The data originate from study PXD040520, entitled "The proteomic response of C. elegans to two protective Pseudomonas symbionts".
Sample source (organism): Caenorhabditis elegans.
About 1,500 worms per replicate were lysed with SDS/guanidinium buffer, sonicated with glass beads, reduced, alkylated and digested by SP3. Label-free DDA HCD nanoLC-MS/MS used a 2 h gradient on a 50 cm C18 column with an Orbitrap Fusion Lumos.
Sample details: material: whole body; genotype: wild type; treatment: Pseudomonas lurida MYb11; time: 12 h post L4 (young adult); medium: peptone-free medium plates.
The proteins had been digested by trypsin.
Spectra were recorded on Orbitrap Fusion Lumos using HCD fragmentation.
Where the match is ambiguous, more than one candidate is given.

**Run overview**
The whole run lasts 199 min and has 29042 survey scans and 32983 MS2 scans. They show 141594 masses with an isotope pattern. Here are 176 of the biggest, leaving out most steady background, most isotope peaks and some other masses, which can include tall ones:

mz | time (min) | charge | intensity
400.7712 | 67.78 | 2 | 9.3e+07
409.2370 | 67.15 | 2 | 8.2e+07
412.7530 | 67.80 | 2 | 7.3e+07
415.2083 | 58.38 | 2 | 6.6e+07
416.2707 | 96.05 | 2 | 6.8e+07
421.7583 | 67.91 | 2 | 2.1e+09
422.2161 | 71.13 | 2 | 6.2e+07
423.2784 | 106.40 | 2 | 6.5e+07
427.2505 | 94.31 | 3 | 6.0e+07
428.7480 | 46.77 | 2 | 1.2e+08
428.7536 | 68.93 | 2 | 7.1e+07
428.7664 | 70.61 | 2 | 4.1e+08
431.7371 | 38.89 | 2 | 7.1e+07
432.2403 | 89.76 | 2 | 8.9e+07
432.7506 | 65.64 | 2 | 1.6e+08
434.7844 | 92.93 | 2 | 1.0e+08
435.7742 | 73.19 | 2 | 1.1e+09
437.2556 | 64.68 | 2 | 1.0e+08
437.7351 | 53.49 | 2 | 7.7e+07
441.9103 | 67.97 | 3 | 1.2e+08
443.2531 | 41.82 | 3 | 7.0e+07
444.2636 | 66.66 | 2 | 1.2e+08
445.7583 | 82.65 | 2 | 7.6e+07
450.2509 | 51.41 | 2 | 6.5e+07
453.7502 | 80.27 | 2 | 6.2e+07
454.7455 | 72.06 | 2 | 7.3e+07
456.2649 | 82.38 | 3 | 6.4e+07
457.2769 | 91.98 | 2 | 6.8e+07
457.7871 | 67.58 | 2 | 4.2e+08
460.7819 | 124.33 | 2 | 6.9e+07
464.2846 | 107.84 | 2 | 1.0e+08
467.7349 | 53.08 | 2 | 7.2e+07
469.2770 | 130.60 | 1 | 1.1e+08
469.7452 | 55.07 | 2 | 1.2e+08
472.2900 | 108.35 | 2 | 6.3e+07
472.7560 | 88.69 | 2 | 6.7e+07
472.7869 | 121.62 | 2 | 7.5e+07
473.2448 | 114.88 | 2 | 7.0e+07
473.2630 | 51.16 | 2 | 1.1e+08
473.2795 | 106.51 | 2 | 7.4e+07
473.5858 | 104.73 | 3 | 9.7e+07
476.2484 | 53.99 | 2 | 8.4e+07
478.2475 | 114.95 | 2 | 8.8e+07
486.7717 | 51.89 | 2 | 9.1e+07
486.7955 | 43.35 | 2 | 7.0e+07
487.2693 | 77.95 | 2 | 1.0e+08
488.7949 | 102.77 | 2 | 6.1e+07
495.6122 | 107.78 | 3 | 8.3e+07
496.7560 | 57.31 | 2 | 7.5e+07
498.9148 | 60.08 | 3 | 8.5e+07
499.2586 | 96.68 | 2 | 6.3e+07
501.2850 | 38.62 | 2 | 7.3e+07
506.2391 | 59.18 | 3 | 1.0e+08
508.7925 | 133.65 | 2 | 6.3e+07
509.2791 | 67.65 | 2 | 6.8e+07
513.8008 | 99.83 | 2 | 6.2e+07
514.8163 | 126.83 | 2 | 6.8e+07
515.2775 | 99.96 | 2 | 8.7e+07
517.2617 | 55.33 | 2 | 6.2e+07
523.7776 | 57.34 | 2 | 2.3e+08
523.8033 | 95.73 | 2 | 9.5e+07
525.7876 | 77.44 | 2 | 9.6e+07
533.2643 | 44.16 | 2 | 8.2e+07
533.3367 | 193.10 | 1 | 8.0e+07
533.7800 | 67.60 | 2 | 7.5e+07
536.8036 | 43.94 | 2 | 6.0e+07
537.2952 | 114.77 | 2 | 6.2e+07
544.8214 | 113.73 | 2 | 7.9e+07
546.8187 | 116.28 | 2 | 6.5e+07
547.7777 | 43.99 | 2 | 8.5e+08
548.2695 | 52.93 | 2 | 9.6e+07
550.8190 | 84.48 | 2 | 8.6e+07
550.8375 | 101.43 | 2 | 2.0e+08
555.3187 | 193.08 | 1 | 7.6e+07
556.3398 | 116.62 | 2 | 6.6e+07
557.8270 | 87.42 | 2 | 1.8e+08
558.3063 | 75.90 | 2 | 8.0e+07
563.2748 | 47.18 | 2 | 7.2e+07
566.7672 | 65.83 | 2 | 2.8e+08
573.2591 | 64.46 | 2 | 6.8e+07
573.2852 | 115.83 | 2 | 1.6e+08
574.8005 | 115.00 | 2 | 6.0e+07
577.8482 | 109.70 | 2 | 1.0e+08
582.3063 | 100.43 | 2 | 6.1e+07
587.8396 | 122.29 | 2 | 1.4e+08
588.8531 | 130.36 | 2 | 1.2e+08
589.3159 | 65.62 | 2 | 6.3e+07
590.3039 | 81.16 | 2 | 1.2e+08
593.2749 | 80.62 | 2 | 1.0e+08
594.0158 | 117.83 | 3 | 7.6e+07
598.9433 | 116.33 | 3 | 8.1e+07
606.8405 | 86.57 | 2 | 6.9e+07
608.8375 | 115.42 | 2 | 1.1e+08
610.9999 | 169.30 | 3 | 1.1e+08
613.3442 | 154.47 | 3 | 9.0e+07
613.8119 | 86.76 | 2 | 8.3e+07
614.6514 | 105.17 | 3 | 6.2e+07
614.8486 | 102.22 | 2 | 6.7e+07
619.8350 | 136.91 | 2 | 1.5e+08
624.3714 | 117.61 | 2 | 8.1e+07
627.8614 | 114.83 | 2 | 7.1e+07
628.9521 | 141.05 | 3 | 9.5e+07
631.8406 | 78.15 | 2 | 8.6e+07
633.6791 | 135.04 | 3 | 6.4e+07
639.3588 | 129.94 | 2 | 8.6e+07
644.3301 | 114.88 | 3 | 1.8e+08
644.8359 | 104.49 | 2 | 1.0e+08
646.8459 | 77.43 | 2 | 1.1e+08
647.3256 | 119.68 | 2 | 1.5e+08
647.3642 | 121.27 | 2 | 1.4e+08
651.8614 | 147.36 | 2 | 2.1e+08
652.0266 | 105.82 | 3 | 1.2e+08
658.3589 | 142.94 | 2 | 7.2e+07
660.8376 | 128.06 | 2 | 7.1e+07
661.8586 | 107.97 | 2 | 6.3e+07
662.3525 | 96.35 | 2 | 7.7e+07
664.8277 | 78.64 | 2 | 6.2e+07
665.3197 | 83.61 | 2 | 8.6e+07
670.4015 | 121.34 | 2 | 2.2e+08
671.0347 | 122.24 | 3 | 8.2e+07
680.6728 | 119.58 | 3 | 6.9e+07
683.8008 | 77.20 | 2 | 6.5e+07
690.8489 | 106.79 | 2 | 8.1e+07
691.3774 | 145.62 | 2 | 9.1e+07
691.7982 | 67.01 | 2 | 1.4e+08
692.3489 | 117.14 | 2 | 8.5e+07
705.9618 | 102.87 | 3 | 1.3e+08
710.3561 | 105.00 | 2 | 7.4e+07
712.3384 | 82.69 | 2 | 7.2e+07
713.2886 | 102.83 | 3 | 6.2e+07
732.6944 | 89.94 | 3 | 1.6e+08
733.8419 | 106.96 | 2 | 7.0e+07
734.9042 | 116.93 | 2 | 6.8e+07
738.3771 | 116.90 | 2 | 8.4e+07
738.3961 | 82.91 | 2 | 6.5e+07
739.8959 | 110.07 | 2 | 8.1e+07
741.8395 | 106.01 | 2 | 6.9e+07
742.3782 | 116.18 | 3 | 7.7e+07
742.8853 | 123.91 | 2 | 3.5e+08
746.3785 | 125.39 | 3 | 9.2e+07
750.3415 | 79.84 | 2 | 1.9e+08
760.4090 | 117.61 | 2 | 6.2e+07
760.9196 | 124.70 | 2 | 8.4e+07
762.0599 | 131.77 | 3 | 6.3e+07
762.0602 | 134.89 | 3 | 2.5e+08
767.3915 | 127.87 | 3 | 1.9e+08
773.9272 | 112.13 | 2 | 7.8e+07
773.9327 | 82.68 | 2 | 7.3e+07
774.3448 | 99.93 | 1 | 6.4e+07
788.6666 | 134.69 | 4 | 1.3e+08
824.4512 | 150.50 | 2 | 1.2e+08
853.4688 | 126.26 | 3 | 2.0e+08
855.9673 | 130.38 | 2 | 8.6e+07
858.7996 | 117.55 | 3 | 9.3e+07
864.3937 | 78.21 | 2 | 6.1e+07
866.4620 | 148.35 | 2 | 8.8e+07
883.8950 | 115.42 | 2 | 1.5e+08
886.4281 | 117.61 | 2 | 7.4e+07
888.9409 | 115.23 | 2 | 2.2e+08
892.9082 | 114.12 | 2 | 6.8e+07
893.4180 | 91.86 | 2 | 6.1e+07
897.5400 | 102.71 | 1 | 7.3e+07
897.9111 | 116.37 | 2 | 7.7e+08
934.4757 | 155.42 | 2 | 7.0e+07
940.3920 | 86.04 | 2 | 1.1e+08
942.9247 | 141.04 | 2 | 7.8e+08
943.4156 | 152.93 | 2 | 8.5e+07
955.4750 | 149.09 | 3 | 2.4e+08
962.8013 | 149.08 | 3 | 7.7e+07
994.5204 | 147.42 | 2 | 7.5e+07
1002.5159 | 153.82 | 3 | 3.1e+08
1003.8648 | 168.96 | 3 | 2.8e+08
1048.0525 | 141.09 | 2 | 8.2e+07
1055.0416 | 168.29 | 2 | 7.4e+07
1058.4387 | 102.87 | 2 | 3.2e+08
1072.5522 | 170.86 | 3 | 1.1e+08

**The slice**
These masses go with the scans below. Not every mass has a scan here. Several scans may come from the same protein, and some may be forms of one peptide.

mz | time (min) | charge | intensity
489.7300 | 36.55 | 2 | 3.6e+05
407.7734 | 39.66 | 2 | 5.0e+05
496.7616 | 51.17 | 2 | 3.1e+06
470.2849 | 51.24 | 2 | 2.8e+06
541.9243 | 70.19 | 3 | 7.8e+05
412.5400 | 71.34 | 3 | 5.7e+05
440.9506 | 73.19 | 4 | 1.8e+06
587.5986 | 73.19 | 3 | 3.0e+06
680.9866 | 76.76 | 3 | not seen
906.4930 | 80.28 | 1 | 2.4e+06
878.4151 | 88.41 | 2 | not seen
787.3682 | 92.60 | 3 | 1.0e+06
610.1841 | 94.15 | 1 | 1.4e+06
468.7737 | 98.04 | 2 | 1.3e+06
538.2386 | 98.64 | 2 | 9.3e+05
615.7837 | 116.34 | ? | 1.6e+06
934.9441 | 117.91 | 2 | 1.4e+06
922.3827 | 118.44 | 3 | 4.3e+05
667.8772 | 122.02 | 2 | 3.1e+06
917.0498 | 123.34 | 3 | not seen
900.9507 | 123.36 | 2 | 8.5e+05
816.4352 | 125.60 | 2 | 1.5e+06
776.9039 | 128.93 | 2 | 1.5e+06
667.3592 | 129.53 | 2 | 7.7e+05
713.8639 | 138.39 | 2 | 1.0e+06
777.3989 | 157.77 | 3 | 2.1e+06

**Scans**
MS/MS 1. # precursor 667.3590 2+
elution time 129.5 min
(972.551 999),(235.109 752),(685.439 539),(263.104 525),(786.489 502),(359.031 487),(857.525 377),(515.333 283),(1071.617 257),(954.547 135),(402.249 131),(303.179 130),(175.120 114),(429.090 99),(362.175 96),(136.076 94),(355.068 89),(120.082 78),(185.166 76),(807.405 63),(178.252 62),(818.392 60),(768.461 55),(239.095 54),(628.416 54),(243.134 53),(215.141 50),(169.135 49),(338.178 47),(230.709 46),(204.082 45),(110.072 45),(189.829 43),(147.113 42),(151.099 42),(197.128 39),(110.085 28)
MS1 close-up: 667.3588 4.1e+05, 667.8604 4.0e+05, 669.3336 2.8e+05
Best match: DFVDATGILVQR 0.99
Protein: UNC-45 (unc-45, G5EG62)
Fragment annotation: 972.551 = y9; 235.109 = a2; 685.439 = y6; 263.104 = b2; 786.489 = y7; 857.525 = y8; 515.333 = y4; 1071.617 = y10; 954.547 = y9-H2O; 402.249 = y3; 303.179 = y2; 175.120 = y1; 362.175 = b3; 120.082 = Imm-F; 628.416 = y5

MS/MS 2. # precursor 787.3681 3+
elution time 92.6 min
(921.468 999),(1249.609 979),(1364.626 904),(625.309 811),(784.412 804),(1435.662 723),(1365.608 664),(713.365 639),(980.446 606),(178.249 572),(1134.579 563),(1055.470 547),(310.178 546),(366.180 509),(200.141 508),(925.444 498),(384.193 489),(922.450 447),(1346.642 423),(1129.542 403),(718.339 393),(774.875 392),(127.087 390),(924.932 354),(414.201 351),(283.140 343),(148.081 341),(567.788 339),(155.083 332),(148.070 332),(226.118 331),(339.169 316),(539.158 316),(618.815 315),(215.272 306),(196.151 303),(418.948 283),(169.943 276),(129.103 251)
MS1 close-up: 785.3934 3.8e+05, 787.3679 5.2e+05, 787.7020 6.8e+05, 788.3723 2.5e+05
Best match: GPQTQGENIADN[+0.9840]GGVHAAFNAYK 0.99
Protein: Peptidase_M13_N domain-containing protein (nep-17, O45569)
Fragment annotation: 921.468 = y8; 1249.609 = y12; 1364.626 = y13; 625.309 = y12++; 784.412 = y7; 1435.662 = y14; 713.365 = y6; 980.446 = y19-NH3++; 1134.579 = y11; 310.178 = y2; 366.180 = b4-H2O; 925.444 = b9; 384.193 = b4; 1346.642 = y13-H2O; 718.339 = y14++; 774.875 = y15++; 127.087 = a2; 924.932 = y18++; 414.201 = int(GENI); 283.140 = b3; 567.788 = y11++; 155.083 = b2; 226.118 = int(PQ); 129.103 = y1-H2O

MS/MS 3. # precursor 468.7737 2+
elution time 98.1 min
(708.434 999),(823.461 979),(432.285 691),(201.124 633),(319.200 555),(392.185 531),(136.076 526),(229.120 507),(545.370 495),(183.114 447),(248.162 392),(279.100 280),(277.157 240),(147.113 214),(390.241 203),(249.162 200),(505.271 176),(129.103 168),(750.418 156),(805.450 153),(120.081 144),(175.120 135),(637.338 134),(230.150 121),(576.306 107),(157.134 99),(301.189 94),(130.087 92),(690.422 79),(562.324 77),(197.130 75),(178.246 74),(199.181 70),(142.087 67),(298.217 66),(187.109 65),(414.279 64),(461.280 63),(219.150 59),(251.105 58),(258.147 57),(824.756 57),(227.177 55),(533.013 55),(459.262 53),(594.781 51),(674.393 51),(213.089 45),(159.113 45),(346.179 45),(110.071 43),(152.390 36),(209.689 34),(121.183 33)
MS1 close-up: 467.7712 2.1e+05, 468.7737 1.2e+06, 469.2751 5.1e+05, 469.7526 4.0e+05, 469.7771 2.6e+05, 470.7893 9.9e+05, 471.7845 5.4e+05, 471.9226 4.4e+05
Best match: LDYLLATK 0.99
Protein: Peptidase_M13_N domain-containing protein (nep-17, O45569)
Fragment annotation: 708.434 = y6; 823.461 = y7; 432.285 = y4; 201.124 = a2; 319.200 = y3; 392.185 = b3; 136.076 = Imm-Y; 229.120 = b2; 545.370 = y5; 248.162 = y2; 279.100 = int(DY); 277.157 = int(YL); 147.113 = y1; 390.241 = int(YLL); 249.162 = int(YL-CO); 505.271 = b4; 129.103 = y1-H2O; 805.450 = y7-H2O; 230.150 = y2-H2O; 301.189 = y3-H2O; 130.087 = y1-NH3; 690.422 = y6-H2O; 199.181 = int(LL-CO); 298.217 = int(LLA); 461.280 = int(YLLA); 251.105 = int(DY-CO); 227.177 = int(LL)

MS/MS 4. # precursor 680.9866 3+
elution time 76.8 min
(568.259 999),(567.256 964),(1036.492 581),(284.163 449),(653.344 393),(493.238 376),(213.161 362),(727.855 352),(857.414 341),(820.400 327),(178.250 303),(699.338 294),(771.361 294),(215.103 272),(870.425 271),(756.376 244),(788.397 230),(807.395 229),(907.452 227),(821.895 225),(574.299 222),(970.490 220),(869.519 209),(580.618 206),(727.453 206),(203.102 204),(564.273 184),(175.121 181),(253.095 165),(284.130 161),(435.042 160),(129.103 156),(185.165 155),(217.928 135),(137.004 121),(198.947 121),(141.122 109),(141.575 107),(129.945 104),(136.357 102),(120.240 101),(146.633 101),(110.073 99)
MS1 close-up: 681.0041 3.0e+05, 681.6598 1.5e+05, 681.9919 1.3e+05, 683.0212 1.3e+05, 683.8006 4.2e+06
Best match: VDSPTSGPSDQLTTHDLDR 0.99
Protein: Serine/threonine-protein phosphatase 4 catalytic subunit 1 (pph-4.1, Q9XW79)
Fragment annotation: 727.855 = y13++; 857.414 = y7; 699.338 = y12++; 771.361 = y14++; 215.103 = b2; 870.425 = y16++; 756.376 = y6; 821.895 = y15++; 970.490 = y8; 580.618 = y16+++; 175.121 = y1; 284.130 = b3-H2O; 110.073 = Imm-H

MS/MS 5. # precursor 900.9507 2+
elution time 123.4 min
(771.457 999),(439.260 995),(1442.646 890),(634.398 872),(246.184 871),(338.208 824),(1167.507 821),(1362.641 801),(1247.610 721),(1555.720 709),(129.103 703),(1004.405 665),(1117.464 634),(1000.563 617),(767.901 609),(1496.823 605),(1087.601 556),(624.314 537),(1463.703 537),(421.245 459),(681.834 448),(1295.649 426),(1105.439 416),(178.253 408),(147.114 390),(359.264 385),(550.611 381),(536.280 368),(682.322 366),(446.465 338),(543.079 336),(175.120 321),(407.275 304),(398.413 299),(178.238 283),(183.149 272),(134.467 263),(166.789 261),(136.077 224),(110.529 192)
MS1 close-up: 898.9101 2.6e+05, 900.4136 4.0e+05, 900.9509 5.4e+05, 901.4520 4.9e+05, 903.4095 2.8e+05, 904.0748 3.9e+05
Best match: [-17.0265]-QLLTDC[+57.0215]STQHFQLVK 0.99
Protein: Calponin-homology (CH) domain-containing protein (cpt-2, G5ECS9)
Fragment annotation: 771.457 = y6; 439.260 = b4; 1442.646 = b12; 634.398 = y5; 246.184 = y2; 338.208 = b3; 1167.507 = b10; 1362.641 = y11; 1247.610 = y10; 1555.720 = b13; 129.103 = y1-H2O; 1000.563 = y8; 1087.601 = y9; 624.314 = y10++; 1463.703 = y12; 421.245 = b4-H2O; 681.834 = y11++; 147.114 = y1; 359.264 = y3; 536.280 = b5-H2O

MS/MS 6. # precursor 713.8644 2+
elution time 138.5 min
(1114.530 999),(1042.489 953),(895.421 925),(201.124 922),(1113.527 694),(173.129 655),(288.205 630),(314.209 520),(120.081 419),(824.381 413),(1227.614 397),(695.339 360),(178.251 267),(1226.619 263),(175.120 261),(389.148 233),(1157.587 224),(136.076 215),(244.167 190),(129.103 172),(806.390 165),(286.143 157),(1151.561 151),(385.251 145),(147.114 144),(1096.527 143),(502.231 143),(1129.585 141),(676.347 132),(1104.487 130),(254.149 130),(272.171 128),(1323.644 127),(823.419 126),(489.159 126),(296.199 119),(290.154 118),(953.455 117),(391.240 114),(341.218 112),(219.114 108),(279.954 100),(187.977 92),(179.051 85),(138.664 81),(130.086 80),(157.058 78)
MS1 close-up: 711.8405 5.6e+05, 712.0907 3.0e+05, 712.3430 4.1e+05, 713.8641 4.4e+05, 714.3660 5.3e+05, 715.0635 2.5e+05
Best match: SLLAFAEYEDLR 0.99
Protein: UNC-45 (unc-45, G5EG62)
Fragment annotation: 1042.489 = y8; 895.421 = y7; 201.124 = b2; 1113.527 = y9; 173.129 = a2; 288.205 = y2; 314.209 = b3; 120.081 = Imm-F; 824.381 = y6; 1227.614 = y10 isotope; 695.339 = y5; 1226.619 = y10; 175.120 = y1; 136.076 = Imm-Y; 385.251 = b4; 296.199 = b3-H2O; 219.114 = int(AF)

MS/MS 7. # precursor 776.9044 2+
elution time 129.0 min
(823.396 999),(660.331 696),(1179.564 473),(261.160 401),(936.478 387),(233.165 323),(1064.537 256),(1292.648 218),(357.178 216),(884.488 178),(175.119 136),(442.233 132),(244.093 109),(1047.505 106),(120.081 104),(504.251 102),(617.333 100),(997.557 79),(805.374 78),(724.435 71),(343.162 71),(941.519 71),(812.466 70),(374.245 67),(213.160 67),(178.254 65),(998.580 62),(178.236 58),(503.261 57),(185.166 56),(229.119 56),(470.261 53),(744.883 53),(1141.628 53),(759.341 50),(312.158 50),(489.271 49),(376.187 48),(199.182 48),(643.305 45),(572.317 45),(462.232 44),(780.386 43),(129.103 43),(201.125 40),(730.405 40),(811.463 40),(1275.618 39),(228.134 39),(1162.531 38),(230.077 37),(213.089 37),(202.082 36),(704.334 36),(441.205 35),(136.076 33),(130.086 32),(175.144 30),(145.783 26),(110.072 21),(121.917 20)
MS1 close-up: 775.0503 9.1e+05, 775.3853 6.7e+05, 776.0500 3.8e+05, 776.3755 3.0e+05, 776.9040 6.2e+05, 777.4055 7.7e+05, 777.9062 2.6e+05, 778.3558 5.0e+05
Best match: LFIDQIYPTATDR 0.99
Protein: Peptidase_M13_N domain-containing protein (nep-17, O45569)
Fragment annotation: 823.396 = y7; 660.331 = y6; 1179.564 = y10; 261.160 = b2; 936.478 = y8; 233.165 = a2; 1064.537 = y9; 1292.648 = y11; 357.178 = int(IDQ); 175.119 = y1; 244.093 = int(DQ); 1047.505 = y9-NH3; 120.081 = Imm-F; 617.333 = b5; 374.245 = b3; 229.119 = int(ID); 470.261 = int(IDQI); 489.271 = b4; 376.187 = int(FID); 643.305 = y6-NH3; 462.232 = y4; 201.125 = int(ID-CO); 1275.618 = y11-NH3; 1162.531 = y10-NH3; 136.076 = Imm-Y

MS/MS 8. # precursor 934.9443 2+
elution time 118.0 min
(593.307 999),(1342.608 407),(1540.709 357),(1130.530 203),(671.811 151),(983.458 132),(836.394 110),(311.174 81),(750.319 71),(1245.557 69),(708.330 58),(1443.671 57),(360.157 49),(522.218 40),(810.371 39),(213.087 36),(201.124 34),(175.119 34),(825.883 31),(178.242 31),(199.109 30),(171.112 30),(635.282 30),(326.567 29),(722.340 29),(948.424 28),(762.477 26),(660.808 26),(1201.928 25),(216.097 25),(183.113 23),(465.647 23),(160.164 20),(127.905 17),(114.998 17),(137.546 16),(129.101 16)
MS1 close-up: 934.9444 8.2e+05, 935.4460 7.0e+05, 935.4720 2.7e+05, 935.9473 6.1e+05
Best match: LSQPTPDFFQDPGYTR 0.99
Protein: Calponin-homology (CH) domain-containing protein (cpt-2, G5ECS9)
Fragment annotation: 593.307 = y5; 1342.608 = y11; 1540.709 = y13; 1130.530 = y9; 671.811 = y11++; 983.458 = y8; 836.394 = y7; 311.174 = b3-H2O; 1245.557 = y10; 708.330 = y6; 1443.671 = y12; 360.157 = int(PDF); 213.087 = int(PD); 201.124 = b2; 175.119 = y1; 825.883 = y14-H2O++; 199.109 = int(PT); 171.112 = int(PT-CO); 635.282 = int(PDFFQ); 722.340 = y12++; 216.097 = int(SQ); 183.113 = b2-H2O

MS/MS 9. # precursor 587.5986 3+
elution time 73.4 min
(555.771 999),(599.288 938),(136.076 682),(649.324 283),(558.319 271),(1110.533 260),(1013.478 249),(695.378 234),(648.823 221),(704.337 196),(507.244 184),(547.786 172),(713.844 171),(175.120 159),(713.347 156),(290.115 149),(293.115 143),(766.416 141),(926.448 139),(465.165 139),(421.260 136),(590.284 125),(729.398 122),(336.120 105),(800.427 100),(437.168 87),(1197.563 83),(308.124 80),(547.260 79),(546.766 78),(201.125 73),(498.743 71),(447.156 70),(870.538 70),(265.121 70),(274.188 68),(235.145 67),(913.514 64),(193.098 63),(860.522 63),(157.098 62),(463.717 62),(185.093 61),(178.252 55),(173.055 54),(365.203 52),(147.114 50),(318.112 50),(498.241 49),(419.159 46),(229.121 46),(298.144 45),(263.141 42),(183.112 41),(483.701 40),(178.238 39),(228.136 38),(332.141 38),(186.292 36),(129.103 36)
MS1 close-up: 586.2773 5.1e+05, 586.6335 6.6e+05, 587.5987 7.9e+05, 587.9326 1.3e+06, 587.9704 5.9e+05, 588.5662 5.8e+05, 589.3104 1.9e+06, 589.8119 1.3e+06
Best match: N[+0.9840]GYEVSPSC[+57.0215]AHHFVR 0.98
Protein: Proteasome subunit beta type-2 (pbs-4, P91477)
Fragment annotation: 555.771 = y9++; 599.288 = y10++; 136.076 = Imm-Y; 649.324 = y11++ isotope; 558.319 = y4; 1110.533 = y9; 1013.478 = y8; 695.378 = y5; 648.823 = y11++; 704.337 = y12-H2O++; 507.244 = y8++; 713.844 = y12++ isotope; 175.120 = y1; 713.347 = y12++; 293.115 = int(YE); 766.416 = y6; 926.448 = y7; 465.165 = b4; 421.260 = y3; 590.284 = y10-H2O++; 336.120 = b3; 437.168 = a4; 1197.563 = y10; 308.124 = a3; 547.260 = y9-NH3++; 546.766 = y9-H2O++; 201.125 = int(EV-CO); 447.156 = b4-H2O; 265.121 = int(YE-CO); 274.188 = y2; 157.098 = int(SP-CO); 185.093 = int(SP); 173.055 = b2; 318.112 = b3-H2O; 498.241 = y8-H2O++; 229.121 = int(EV)

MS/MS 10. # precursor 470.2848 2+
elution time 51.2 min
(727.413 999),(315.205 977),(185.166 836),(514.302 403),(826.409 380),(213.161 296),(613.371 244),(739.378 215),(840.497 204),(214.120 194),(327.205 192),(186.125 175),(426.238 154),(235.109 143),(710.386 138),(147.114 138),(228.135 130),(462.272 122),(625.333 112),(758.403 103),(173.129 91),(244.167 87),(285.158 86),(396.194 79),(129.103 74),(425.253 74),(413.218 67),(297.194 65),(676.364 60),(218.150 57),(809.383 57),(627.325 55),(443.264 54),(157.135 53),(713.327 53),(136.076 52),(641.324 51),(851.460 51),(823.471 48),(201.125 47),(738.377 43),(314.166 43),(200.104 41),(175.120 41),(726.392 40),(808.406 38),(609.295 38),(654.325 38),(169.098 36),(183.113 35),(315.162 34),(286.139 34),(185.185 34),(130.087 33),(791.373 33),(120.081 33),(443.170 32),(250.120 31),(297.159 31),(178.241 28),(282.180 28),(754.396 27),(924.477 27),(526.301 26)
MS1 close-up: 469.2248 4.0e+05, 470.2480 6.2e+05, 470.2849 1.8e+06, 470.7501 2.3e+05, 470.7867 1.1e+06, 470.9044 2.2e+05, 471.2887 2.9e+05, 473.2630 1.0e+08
Best match: VLNVAQPAK 0.99
Protein: Peptidase_M13_N domain-containing protein (nep-17, O45569)
Fragment annotation: 727.413 = y7; 315.205 = y3; 185.166 = a2; 514.302 = y5; 213.161 = b2; 613.371 = y6; 840.497 = y8; 214.120 = int(NV); 327.205 = b3; 186.125 = int(NV-CO); 426.238 = y4-NH3; 710.386 = y7-NH3; 147.114 = y1; 228.135 = int(LN); 285.158 = int(NVA); 129.103 = y1-H2O; 425.253 = y4-H2O; 413.218 = int(NVAQ); 297.194 = y3-H2O; 218.150 = y2; 443.264 = y4; 823.471 = y8-NH3; 201.125 = y2-NH3; 200.104 = int(AQ); 169.098 = int(PA); 130.087 = y1-NH3; 297.159 = int(AQP)

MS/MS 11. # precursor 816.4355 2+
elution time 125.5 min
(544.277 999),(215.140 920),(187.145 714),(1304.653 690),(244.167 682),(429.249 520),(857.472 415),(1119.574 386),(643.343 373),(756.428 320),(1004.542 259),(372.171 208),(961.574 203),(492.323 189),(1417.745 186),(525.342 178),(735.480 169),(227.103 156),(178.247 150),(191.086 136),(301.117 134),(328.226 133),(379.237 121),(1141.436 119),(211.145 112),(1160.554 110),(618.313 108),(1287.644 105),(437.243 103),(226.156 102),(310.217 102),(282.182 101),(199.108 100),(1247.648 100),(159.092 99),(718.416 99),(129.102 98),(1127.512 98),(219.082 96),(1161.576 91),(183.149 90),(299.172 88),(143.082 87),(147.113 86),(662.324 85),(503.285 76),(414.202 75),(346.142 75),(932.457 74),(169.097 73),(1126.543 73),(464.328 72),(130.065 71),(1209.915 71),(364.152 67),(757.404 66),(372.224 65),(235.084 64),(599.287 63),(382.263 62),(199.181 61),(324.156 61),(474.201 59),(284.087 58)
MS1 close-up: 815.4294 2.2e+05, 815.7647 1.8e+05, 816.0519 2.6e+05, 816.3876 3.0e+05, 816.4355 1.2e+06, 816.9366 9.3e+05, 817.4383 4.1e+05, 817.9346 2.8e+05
Best match: TLIGQDFTLVN[+0.9840]GGAPK 0.99
Protein: Peptidase_M13_N domain-containing protein (nep-17, O45569)
Fragment annotation: 544.277 = y6; 215.140 = b2; 187.145 = a2; 1304.653 = y13; 244.167 = y2; 429.249 = y5; 857.472 = y9; 1119.574 = y11; 643.343 = y7; 756.428 = y8; 1004.542 = y10; 1417.745 = y14; 301.117 = int(GQD); 328.226 = b3; 1287.644 = y13-NH3; 226.156 = y2-H2O; 310.217 = b3-H2O; 1247.648 = y12; 129.102 = y1-H2O; 299.172 = int(IGQ); 147.113 = y1; 414.202 = int(IGQD); 346.142 = int(DFT-H2O); 169.097 = int(AP); 364.152 = int(DFT); 757.404 = y15-NH3++; 372.224 = y4

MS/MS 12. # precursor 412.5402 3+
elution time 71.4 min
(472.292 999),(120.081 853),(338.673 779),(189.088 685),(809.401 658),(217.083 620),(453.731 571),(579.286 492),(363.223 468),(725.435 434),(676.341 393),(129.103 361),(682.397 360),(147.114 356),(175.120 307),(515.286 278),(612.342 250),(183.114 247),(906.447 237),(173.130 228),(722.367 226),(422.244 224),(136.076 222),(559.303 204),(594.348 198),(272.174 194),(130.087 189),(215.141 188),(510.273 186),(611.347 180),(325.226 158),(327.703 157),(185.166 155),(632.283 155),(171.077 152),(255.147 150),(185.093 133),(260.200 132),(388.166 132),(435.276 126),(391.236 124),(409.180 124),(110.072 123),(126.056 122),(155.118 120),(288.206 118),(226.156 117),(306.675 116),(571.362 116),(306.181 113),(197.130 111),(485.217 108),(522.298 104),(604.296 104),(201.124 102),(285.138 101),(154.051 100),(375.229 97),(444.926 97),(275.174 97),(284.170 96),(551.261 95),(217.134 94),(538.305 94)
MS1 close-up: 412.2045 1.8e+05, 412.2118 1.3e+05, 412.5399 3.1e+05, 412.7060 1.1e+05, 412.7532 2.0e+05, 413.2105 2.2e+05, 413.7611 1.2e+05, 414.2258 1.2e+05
Best match: SEIPSYHFQK 0.99
Protein: Calponin-homology (CH) domain-containing protein (cpt-2, G5ECS9)
Fragment annotation: 120.081 = Imm-F; 189.088 = a2; 809.401 = y6; 217.083 = b2; 453.731 = y7++; 129.103 = y1-H2O; 147.114 = y1; 906.447 = y7; 722.367 = y5; 422.244 = y3; 136.076 = Imm-Y; 559.303 = y4; 130.087 = y1-NH3; 510.273 = y8++; 388.166 = int(SYH); 110.072 = Imm-H; 485.217 = int(PSYH); 275.174 = y2

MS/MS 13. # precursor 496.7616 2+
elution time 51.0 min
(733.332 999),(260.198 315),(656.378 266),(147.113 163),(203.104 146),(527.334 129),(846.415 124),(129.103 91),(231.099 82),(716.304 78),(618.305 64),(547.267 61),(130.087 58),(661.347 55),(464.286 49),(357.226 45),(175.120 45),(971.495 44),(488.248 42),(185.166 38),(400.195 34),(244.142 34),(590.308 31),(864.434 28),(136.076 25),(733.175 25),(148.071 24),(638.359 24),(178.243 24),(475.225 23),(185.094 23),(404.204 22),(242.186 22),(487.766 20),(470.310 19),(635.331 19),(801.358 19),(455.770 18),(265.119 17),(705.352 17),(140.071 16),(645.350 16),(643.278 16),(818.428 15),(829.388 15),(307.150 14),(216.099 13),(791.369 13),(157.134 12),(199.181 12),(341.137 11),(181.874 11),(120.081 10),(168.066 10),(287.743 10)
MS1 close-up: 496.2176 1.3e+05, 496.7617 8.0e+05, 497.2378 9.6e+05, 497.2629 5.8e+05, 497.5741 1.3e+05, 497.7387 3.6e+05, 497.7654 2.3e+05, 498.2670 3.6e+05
Best match: RENFADLK 0.99
Protein: GOLD domain-containing protein (tmed-10, Q20546)
Fragment annotation: 733.332 = b6; 260.198 = y2; 147.113 = y1; 846.415 = b7; 129.103 = y1-H2O; 716.304 = b6-NH3; 618.305 = b5; 547.267 = b4; 130.087 = y1-NH3; 488.248 = precursor-NH3++; 400.195 = b3; 590.308 = a5; 242.186 = y2-H2O; 487.766 = precursor-H2O++; 829.388 = b7-NH3; 120.081 = Imm-F

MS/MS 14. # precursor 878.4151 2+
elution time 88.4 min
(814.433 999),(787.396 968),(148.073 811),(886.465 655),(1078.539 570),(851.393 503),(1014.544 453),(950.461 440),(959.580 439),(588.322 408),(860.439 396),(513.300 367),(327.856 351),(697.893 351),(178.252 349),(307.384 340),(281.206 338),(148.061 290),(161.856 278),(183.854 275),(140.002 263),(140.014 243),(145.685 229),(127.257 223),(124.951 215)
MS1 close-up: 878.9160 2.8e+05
Best match: ITDANYQVSVM[+15.9949]EVDR 0.60
Protein: Peptidase_M13_N domain-containing protein (nep-17, O45569), if the peptide is right
Fragment annotation: 787.396 = y7-CH4SO; 886.465 = y8-CH4SO; 1078.539 = y9; 851.393 = y7; 950.461 = y8

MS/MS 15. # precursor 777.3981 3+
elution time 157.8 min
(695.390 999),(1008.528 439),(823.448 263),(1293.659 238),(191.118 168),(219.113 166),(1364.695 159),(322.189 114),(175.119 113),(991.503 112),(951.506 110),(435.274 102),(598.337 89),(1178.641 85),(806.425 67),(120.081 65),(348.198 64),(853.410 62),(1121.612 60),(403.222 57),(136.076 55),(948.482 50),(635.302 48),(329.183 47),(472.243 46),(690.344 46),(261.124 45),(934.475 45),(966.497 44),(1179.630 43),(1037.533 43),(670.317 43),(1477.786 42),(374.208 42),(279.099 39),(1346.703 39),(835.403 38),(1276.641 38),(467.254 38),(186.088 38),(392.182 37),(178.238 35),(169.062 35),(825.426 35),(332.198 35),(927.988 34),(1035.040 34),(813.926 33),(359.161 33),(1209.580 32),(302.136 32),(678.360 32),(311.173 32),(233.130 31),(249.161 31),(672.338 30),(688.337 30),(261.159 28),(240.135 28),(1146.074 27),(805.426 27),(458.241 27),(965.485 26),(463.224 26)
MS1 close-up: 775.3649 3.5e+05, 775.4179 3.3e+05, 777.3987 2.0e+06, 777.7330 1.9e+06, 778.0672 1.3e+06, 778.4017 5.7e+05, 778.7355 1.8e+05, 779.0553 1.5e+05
Best match: AFLGSVDYLAN[+0.9840]GLGQQPYLFR 0.95
Protein: Proteasome subunit beta type-2 (pbs-4, P91477)
Fragment annotation: 695.390 = y5; 1008.528 = y8; 823.448 = y6; 1293.659 = y11; 191.118 = a2; 219.113 = b2; 1364.695 = y12; 322.189 = y2; 175.119 = y1; 991.503 = y8-NH3; 951.506 = y7; 435.274 = y3; 598.337 = y4; 1178.641 = y10; 806.425 = y6-NH3; 120.081 = Imm-F; 348.198 = y5++; 853.410 = b8; 1121.612 = y9; 136.076 = Imm-Y; 948.482 = b9-H2O; 690.344 = b7; 261.124 = int(PY); 934.475 = y7-NH3; 966.497 = b9; 1037.533 = b10; 1477.786 = y13; 374.208 = int(PYL); 279.099 = int(DY); 835.403 = b8-H2O; 1276.641 = y11-NH3; 186.088 = int(GQ); 392.182 = int(DYL); 332.198 = b3; 1209.580 = b12; 302.136 = int(SVD); 678.360 = y5-NH3; 233.130 = int(PY-CO); 672.338 = b7-H2O; 261.159 = int(FL); 458.241 = b5-H2O

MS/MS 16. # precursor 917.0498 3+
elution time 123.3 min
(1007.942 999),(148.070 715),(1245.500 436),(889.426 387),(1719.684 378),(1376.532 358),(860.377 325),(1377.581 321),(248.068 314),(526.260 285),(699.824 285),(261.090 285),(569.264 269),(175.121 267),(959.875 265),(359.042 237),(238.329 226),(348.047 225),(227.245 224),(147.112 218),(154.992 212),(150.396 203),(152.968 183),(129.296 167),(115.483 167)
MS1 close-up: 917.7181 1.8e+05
Best match: MESC[+57.0215]LNPVVDDIMSGC[+57.0215]DKEC[+57.0215]YAR 0.90
Protein: Chondroitin proteoglycan 4 domain-containing protein (CELE_F18A1.7, Q19536)
Fragment annotation: 1007.942 = y17++; 1245.500 = y10; 1719.684 = y14; 1376.532 = y11; 261.090 = b2; 175.121 = y1

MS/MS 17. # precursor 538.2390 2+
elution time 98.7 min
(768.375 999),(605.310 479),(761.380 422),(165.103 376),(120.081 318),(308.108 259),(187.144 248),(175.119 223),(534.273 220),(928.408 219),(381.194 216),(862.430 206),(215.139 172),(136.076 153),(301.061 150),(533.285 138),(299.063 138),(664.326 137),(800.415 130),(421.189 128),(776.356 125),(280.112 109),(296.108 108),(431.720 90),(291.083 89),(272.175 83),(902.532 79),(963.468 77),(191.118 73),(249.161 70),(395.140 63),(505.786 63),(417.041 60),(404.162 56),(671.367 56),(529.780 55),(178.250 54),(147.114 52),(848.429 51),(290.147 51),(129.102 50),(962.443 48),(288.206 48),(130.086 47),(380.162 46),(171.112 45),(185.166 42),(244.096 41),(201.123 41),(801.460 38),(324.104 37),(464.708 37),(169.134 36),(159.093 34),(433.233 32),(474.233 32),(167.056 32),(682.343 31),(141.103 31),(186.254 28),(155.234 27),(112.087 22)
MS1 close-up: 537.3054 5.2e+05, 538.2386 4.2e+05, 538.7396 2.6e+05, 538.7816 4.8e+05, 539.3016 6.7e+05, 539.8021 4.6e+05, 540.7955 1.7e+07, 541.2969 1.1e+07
Best match: FC[+57.0215]YAIMDR 0.99
Protein: Proteasome subunit beta type-2 (pbs-4, P91477)
Fragment annotation: 768.375 = y6; 605.310 = y5; 120.081 = Imm-F; 308.108 = b2; 175.119 = y1; 534.273 = y4; 928.408 = y7; 136.076 = Imm-Y; 421.189 = y3; 280.112 = a2; 296.108 = int(C[+57.0215]Y-CO); 395.140 = int(C[+57.0215]YA); 404.162 = y3-NH3; 290.147 = y2; 324.104 = int(C[+57.0215]Y); 464.708 = y7++; 112.087 = Imm-R-NH3

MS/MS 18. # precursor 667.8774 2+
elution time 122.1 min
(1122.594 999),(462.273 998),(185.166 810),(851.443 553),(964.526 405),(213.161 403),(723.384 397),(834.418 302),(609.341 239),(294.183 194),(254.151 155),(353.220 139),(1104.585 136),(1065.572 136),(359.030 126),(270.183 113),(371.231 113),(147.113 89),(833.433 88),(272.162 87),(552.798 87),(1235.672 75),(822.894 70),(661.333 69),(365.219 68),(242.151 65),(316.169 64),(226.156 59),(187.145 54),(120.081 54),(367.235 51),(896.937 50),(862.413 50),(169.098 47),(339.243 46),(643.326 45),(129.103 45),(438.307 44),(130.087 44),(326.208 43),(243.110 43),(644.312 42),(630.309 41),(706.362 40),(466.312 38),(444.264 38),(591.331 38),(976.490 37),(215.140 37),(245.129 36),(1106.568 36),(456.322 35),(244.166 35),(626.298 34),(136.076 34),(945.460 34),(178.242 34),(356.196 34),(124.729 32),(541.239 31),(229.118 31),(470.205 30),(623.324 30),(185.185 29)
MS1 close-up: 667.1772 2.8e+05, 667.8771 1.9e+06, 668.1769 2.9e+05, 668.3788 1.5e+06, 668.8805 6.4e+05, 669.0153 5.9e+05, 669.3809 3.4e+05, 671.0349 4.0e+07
Best match: VLGTIQNFPAFK 0.99
Protein: Peptidase_M13_N domain-containing protein (nep-17, O45569)
Fragment annotation: 1122.594 = y10; 462.273 = y4; 185.166 = a2; 851.443 = y7; 964.526 = y8; 213.161 = b2; 723.384 = y6; 834.418 = y7-NH3; 609.341 = y5; 294.183 = y2; 254.151 = int(LGT-H2O); 353.220 = b4-H2O; 1104.585 = y10-H2O; 1065.572 = y9; 270.183 = b3; 371.231 = b4; 147.113 = y1; 272.162 = int(LGT); 552.798 = y10-H2O++; 1235.672 = y11; 365.219 = y3; 242.151 = int(IQ); 316.169 = int(FPA); 187.145 = int(TI-CO); 120.081 = Imm-F; 169.098 = int(PA); 129.103 = y1-H2O; 130.087 = y1-NH3; 243.110 = int(QN); 706.362 = y6-NH3; 444.264 = y4-H2O; 215.140 = int(TI); 245.129 = int(FP); 356.196 = int(IQN)

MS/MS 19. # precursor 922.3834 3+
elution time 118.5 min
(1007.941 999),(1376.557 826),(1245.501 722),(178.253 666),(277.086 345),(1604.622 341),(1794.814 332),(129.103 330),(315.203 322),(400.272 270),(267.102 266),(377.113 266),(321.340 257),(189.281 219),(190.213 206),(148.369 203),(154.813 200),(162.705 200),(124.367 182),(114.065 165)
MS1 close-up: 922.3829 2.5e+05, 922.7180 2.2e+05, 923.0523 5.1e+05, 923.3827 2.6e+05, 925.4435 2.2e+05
Relative to scan 16, the neutral mass is about 16.00 Da heavier. Recurring here: that scan's y10, y11 and y17++. Moved by the same mass: that scan's b2 to 277.086.
Best match: M[+15.9949]ESC[+57.0215]LNPVVDDIMSGC[+57.0215]DKEC[+57.0215]YAR 0.60
Protein: Chondroitin proteoglycan 4 domain-containing protein (CELE_F18A1.7, Q19536), if the peptide is right
Fragment annotation: 1007.941 = y17++; 1376.557 = y11; 1245.501 = y10; 277.086 = b2; 377.113 = int(ESC[+57.0215])

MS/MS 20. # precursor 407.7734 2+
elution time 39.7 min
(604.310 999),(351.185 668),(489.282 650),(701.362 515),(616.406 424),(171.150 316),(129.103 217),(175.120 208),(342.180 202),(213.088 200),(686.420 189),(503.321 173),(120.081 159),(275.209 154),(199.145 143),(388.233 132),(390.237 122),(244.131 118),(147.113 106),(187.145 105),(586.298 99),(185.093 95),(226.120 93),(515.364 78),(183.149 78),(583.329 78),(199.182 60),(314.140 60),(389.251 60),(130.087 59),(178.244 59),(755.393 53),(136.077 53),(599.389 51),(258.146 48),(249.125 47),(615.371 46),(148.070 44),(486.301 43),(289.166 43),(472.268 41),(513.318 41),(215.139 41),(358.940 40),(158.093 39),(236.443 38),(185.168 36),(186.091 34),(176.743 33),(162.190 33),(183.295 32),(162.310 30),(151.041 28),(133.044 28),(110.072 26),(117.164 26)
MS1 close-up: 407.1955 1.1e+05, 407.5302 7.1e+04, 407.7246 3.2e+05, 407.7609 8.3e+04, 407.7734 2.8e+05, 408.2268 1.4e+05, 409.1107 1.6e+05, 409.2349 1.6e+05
Best match: VVIIDKK 0.99
Protein: Proteasome subunit beta type-2 (pbs-4, P91477)
Fragment annotation: 616.406 = y5; 171.150 = a2; 129.103 = y1-H2O; 503.321 = y4; 275.209 = y2; 199.145 = b2; 390.237 = y3; 147.113 = y1; 130.087 = y1-NH3
Looks chimeric with: LPDTVNR (2+), giving 175.120 = y1; 289.166 = y2; 388.233 = y3; 489.282 = y4; 604.310 = y5; 701.362 = y6

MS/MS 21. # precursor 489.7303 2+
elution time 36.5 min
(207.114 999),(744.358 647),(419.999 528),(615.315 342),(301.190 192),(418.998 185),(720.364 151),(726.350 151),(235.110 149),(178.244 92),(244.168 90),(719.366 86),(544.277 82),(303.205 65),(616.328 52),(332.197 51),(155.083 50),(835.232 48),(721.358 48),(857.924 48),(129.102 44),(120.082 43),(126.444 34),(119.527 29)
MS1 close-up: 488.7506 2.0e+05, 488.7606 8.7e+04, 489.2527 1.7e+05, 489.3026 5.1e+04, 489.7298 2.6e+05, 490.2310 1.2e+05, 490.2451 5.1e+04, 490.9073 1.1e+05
Best match: SFEANEGPK 0.99
Protein: Calponin-homology (CH) domain-containing protein (cpt-2, G5ECS9)
Fragment annotation: 207.114 = a2; 744.358 = y7; 615.315 = y6; 301.190 = y3; 726.350 = y7-H2O; 235.110 = b2; 244.168 = y2; 544.277 = y5; 155.083 = int(GP); 129.102 = y1-H2O; 120.082 = Imm-F

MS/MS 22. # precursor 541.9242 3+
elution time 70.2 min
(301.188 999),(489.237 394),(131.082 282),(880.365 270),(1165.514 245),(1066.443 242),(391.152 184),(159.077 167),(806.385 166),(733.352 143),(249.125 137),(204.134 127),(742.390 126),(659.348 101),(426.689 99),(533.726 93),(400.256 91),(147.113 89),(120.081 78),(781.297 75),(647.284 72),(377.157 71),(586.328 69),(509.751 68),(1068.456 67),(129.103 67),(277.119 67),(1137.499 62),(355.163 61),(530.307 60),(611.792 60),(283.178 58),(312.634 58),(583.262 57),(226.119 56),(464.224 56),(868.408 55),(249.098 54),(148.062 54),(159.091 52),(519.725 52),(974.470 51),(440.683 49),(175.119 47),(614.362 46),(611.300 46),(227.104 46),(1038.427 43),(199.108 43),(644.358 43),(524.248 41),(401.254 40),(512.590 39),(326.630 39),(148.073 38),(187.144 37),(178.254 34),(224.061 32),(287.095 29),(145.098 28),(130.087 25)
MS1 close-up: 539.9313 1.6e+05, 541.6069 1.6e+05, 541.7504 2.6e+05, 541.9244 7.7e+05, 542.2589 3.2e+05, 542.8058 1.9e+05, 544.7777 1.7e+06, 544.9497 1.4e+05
Best match: SAPEQHC[+57.0215]EVWVPGK 0.99
Protein: Peptidase_M13_N domain-containing protein (nep-17, O45569)
Fragment annotation: 301.188 = y3; 489.237 = y12+++; 131.082 = a2; 159.077 = b2; 733.352 = y12++; 204.134 = y2; 400.256 = y4; 147.113 = y1; 781.297 = int(PEQHC[+57.0215]E); 586.328 = y5; 129.103 = y1-H2O; 355.163 = int(PEQ); 611.792 = y10-NH3++; 283.178 = y3-H2O; 159.091 = Imm-W; 519.725 = b9++; 974.470 = y8; 611.300 = y10-H2O++; 1038.427 = b9; 130.087 = y1-NH3

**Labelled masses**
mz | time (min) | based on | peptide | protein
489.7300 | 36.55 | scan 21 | SFEANEGPK | cpt-2
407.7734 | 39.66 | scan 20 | VVIIDKK | pbs-4
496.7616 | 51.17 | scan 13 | RENFADLK | tmed-10
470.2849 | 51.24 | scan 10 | VLNVAQPAK | nep-17
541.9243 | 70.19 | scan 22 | SAPEQHC[+57.0215]EVWVPGK | nep-17
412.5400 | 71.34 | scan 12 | SEIPSYHFQK | cpt-2
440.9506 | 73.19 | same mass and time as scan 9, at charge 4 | N[+0.9840]GYEVSPSC[+57.0215]AHHFVR | pbs-4
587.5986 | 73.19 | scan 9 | N[+0.9840]GYEVSPSC[+57.0215]AHHFVR | pbs-4
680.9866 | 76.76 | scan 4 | VDSPTSGPSDQLTTHDLDR | pph-4.1
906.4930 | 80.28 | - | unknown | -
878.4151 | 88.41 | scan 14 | ITDANYQVSVM[+15.9949]EVDR (uncertain) | nep-17, if the peptide is right
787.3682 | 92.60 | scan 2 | GPQTQGENIADN[+0.9840]GGVHAAFNAYK | nep-17
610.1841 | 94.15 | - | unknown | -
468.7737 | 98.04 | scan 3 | LDYLLATK | nep-17
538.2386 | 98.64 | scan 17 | FC[+57.0215]YAIMDR | pbs-4
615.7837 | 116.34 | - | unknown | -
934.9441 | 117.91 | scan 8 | LSQPTPDFFQDPGYTR | cpt-2
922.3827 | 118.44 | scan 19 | M[+15.9949]ESC[+57.0215]LNPVVDDIMSGC[+57.0215]DKEC[+57.0215]YAR (uncertain) | Chondroitin proteoglycan 4 domain-containing protein (Q19536), if the peptide is right
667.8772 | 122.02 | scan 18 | VLGTIQNFPAFK | nep-17
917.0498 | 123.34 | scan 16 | MESC[+57.0215]LNPVVDDIMSGC[+57.0215]DKEC[+57.0215]YAR | Chondroitin proteoglycan 4 domain-containing protein (Q19536)
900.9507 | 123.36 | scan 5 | [-17.0265]-QLLTDC[+57.0215]STQHFQLVK | cpt-2
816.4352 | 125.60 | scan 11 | TLIGQDFTLVN[+0.9840]GGAPK | nep-17
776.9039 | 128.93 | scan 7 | LFIDQIYPTATDR | nep-17
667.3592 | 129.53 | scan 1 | DFVDATGILVQR | unc-45
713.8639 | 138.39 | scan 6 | SLLAFAEYEDLR | unc-45
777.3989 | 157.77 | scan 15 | AFLGSVDYLAN[+0.9840]GLGQQPYLFR | pbs-4

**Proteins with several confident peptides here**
- Scans 1 and 6: 2 peptides of UNC-45 (unc-45, G5EG62). These scans cover residues 251-262 and 669-680 of its 961 residues.
- Scans 2, 3, 7, 10, 11, 18 and 22: 7 peptides of Peptidase_M13_N domain-containing protein (nep-17, O45569). These scans cover residues 78-86, 321-328, 496-508, 803-814, 973-988, 1470-1492 and 1574-1587 of its 1589 residues. Scan 14 may belong here too.
- Scans 5, 8, 12 and 21: 4 peptides of Calponin-homology (CH) domain-containing protein (cpt-2, G5ECS9). These scans cover residues 31-40, 79-87, 520-534 and 556-571 of its 646 residues.
- Scans 9, 15, 17 and 20: 4 peptides of Proteasome subunit beta type-2 (pbs-4, P91477). These scans cover residues 72-86, 115-135, 141-148 and 183-189 of its 199 residues.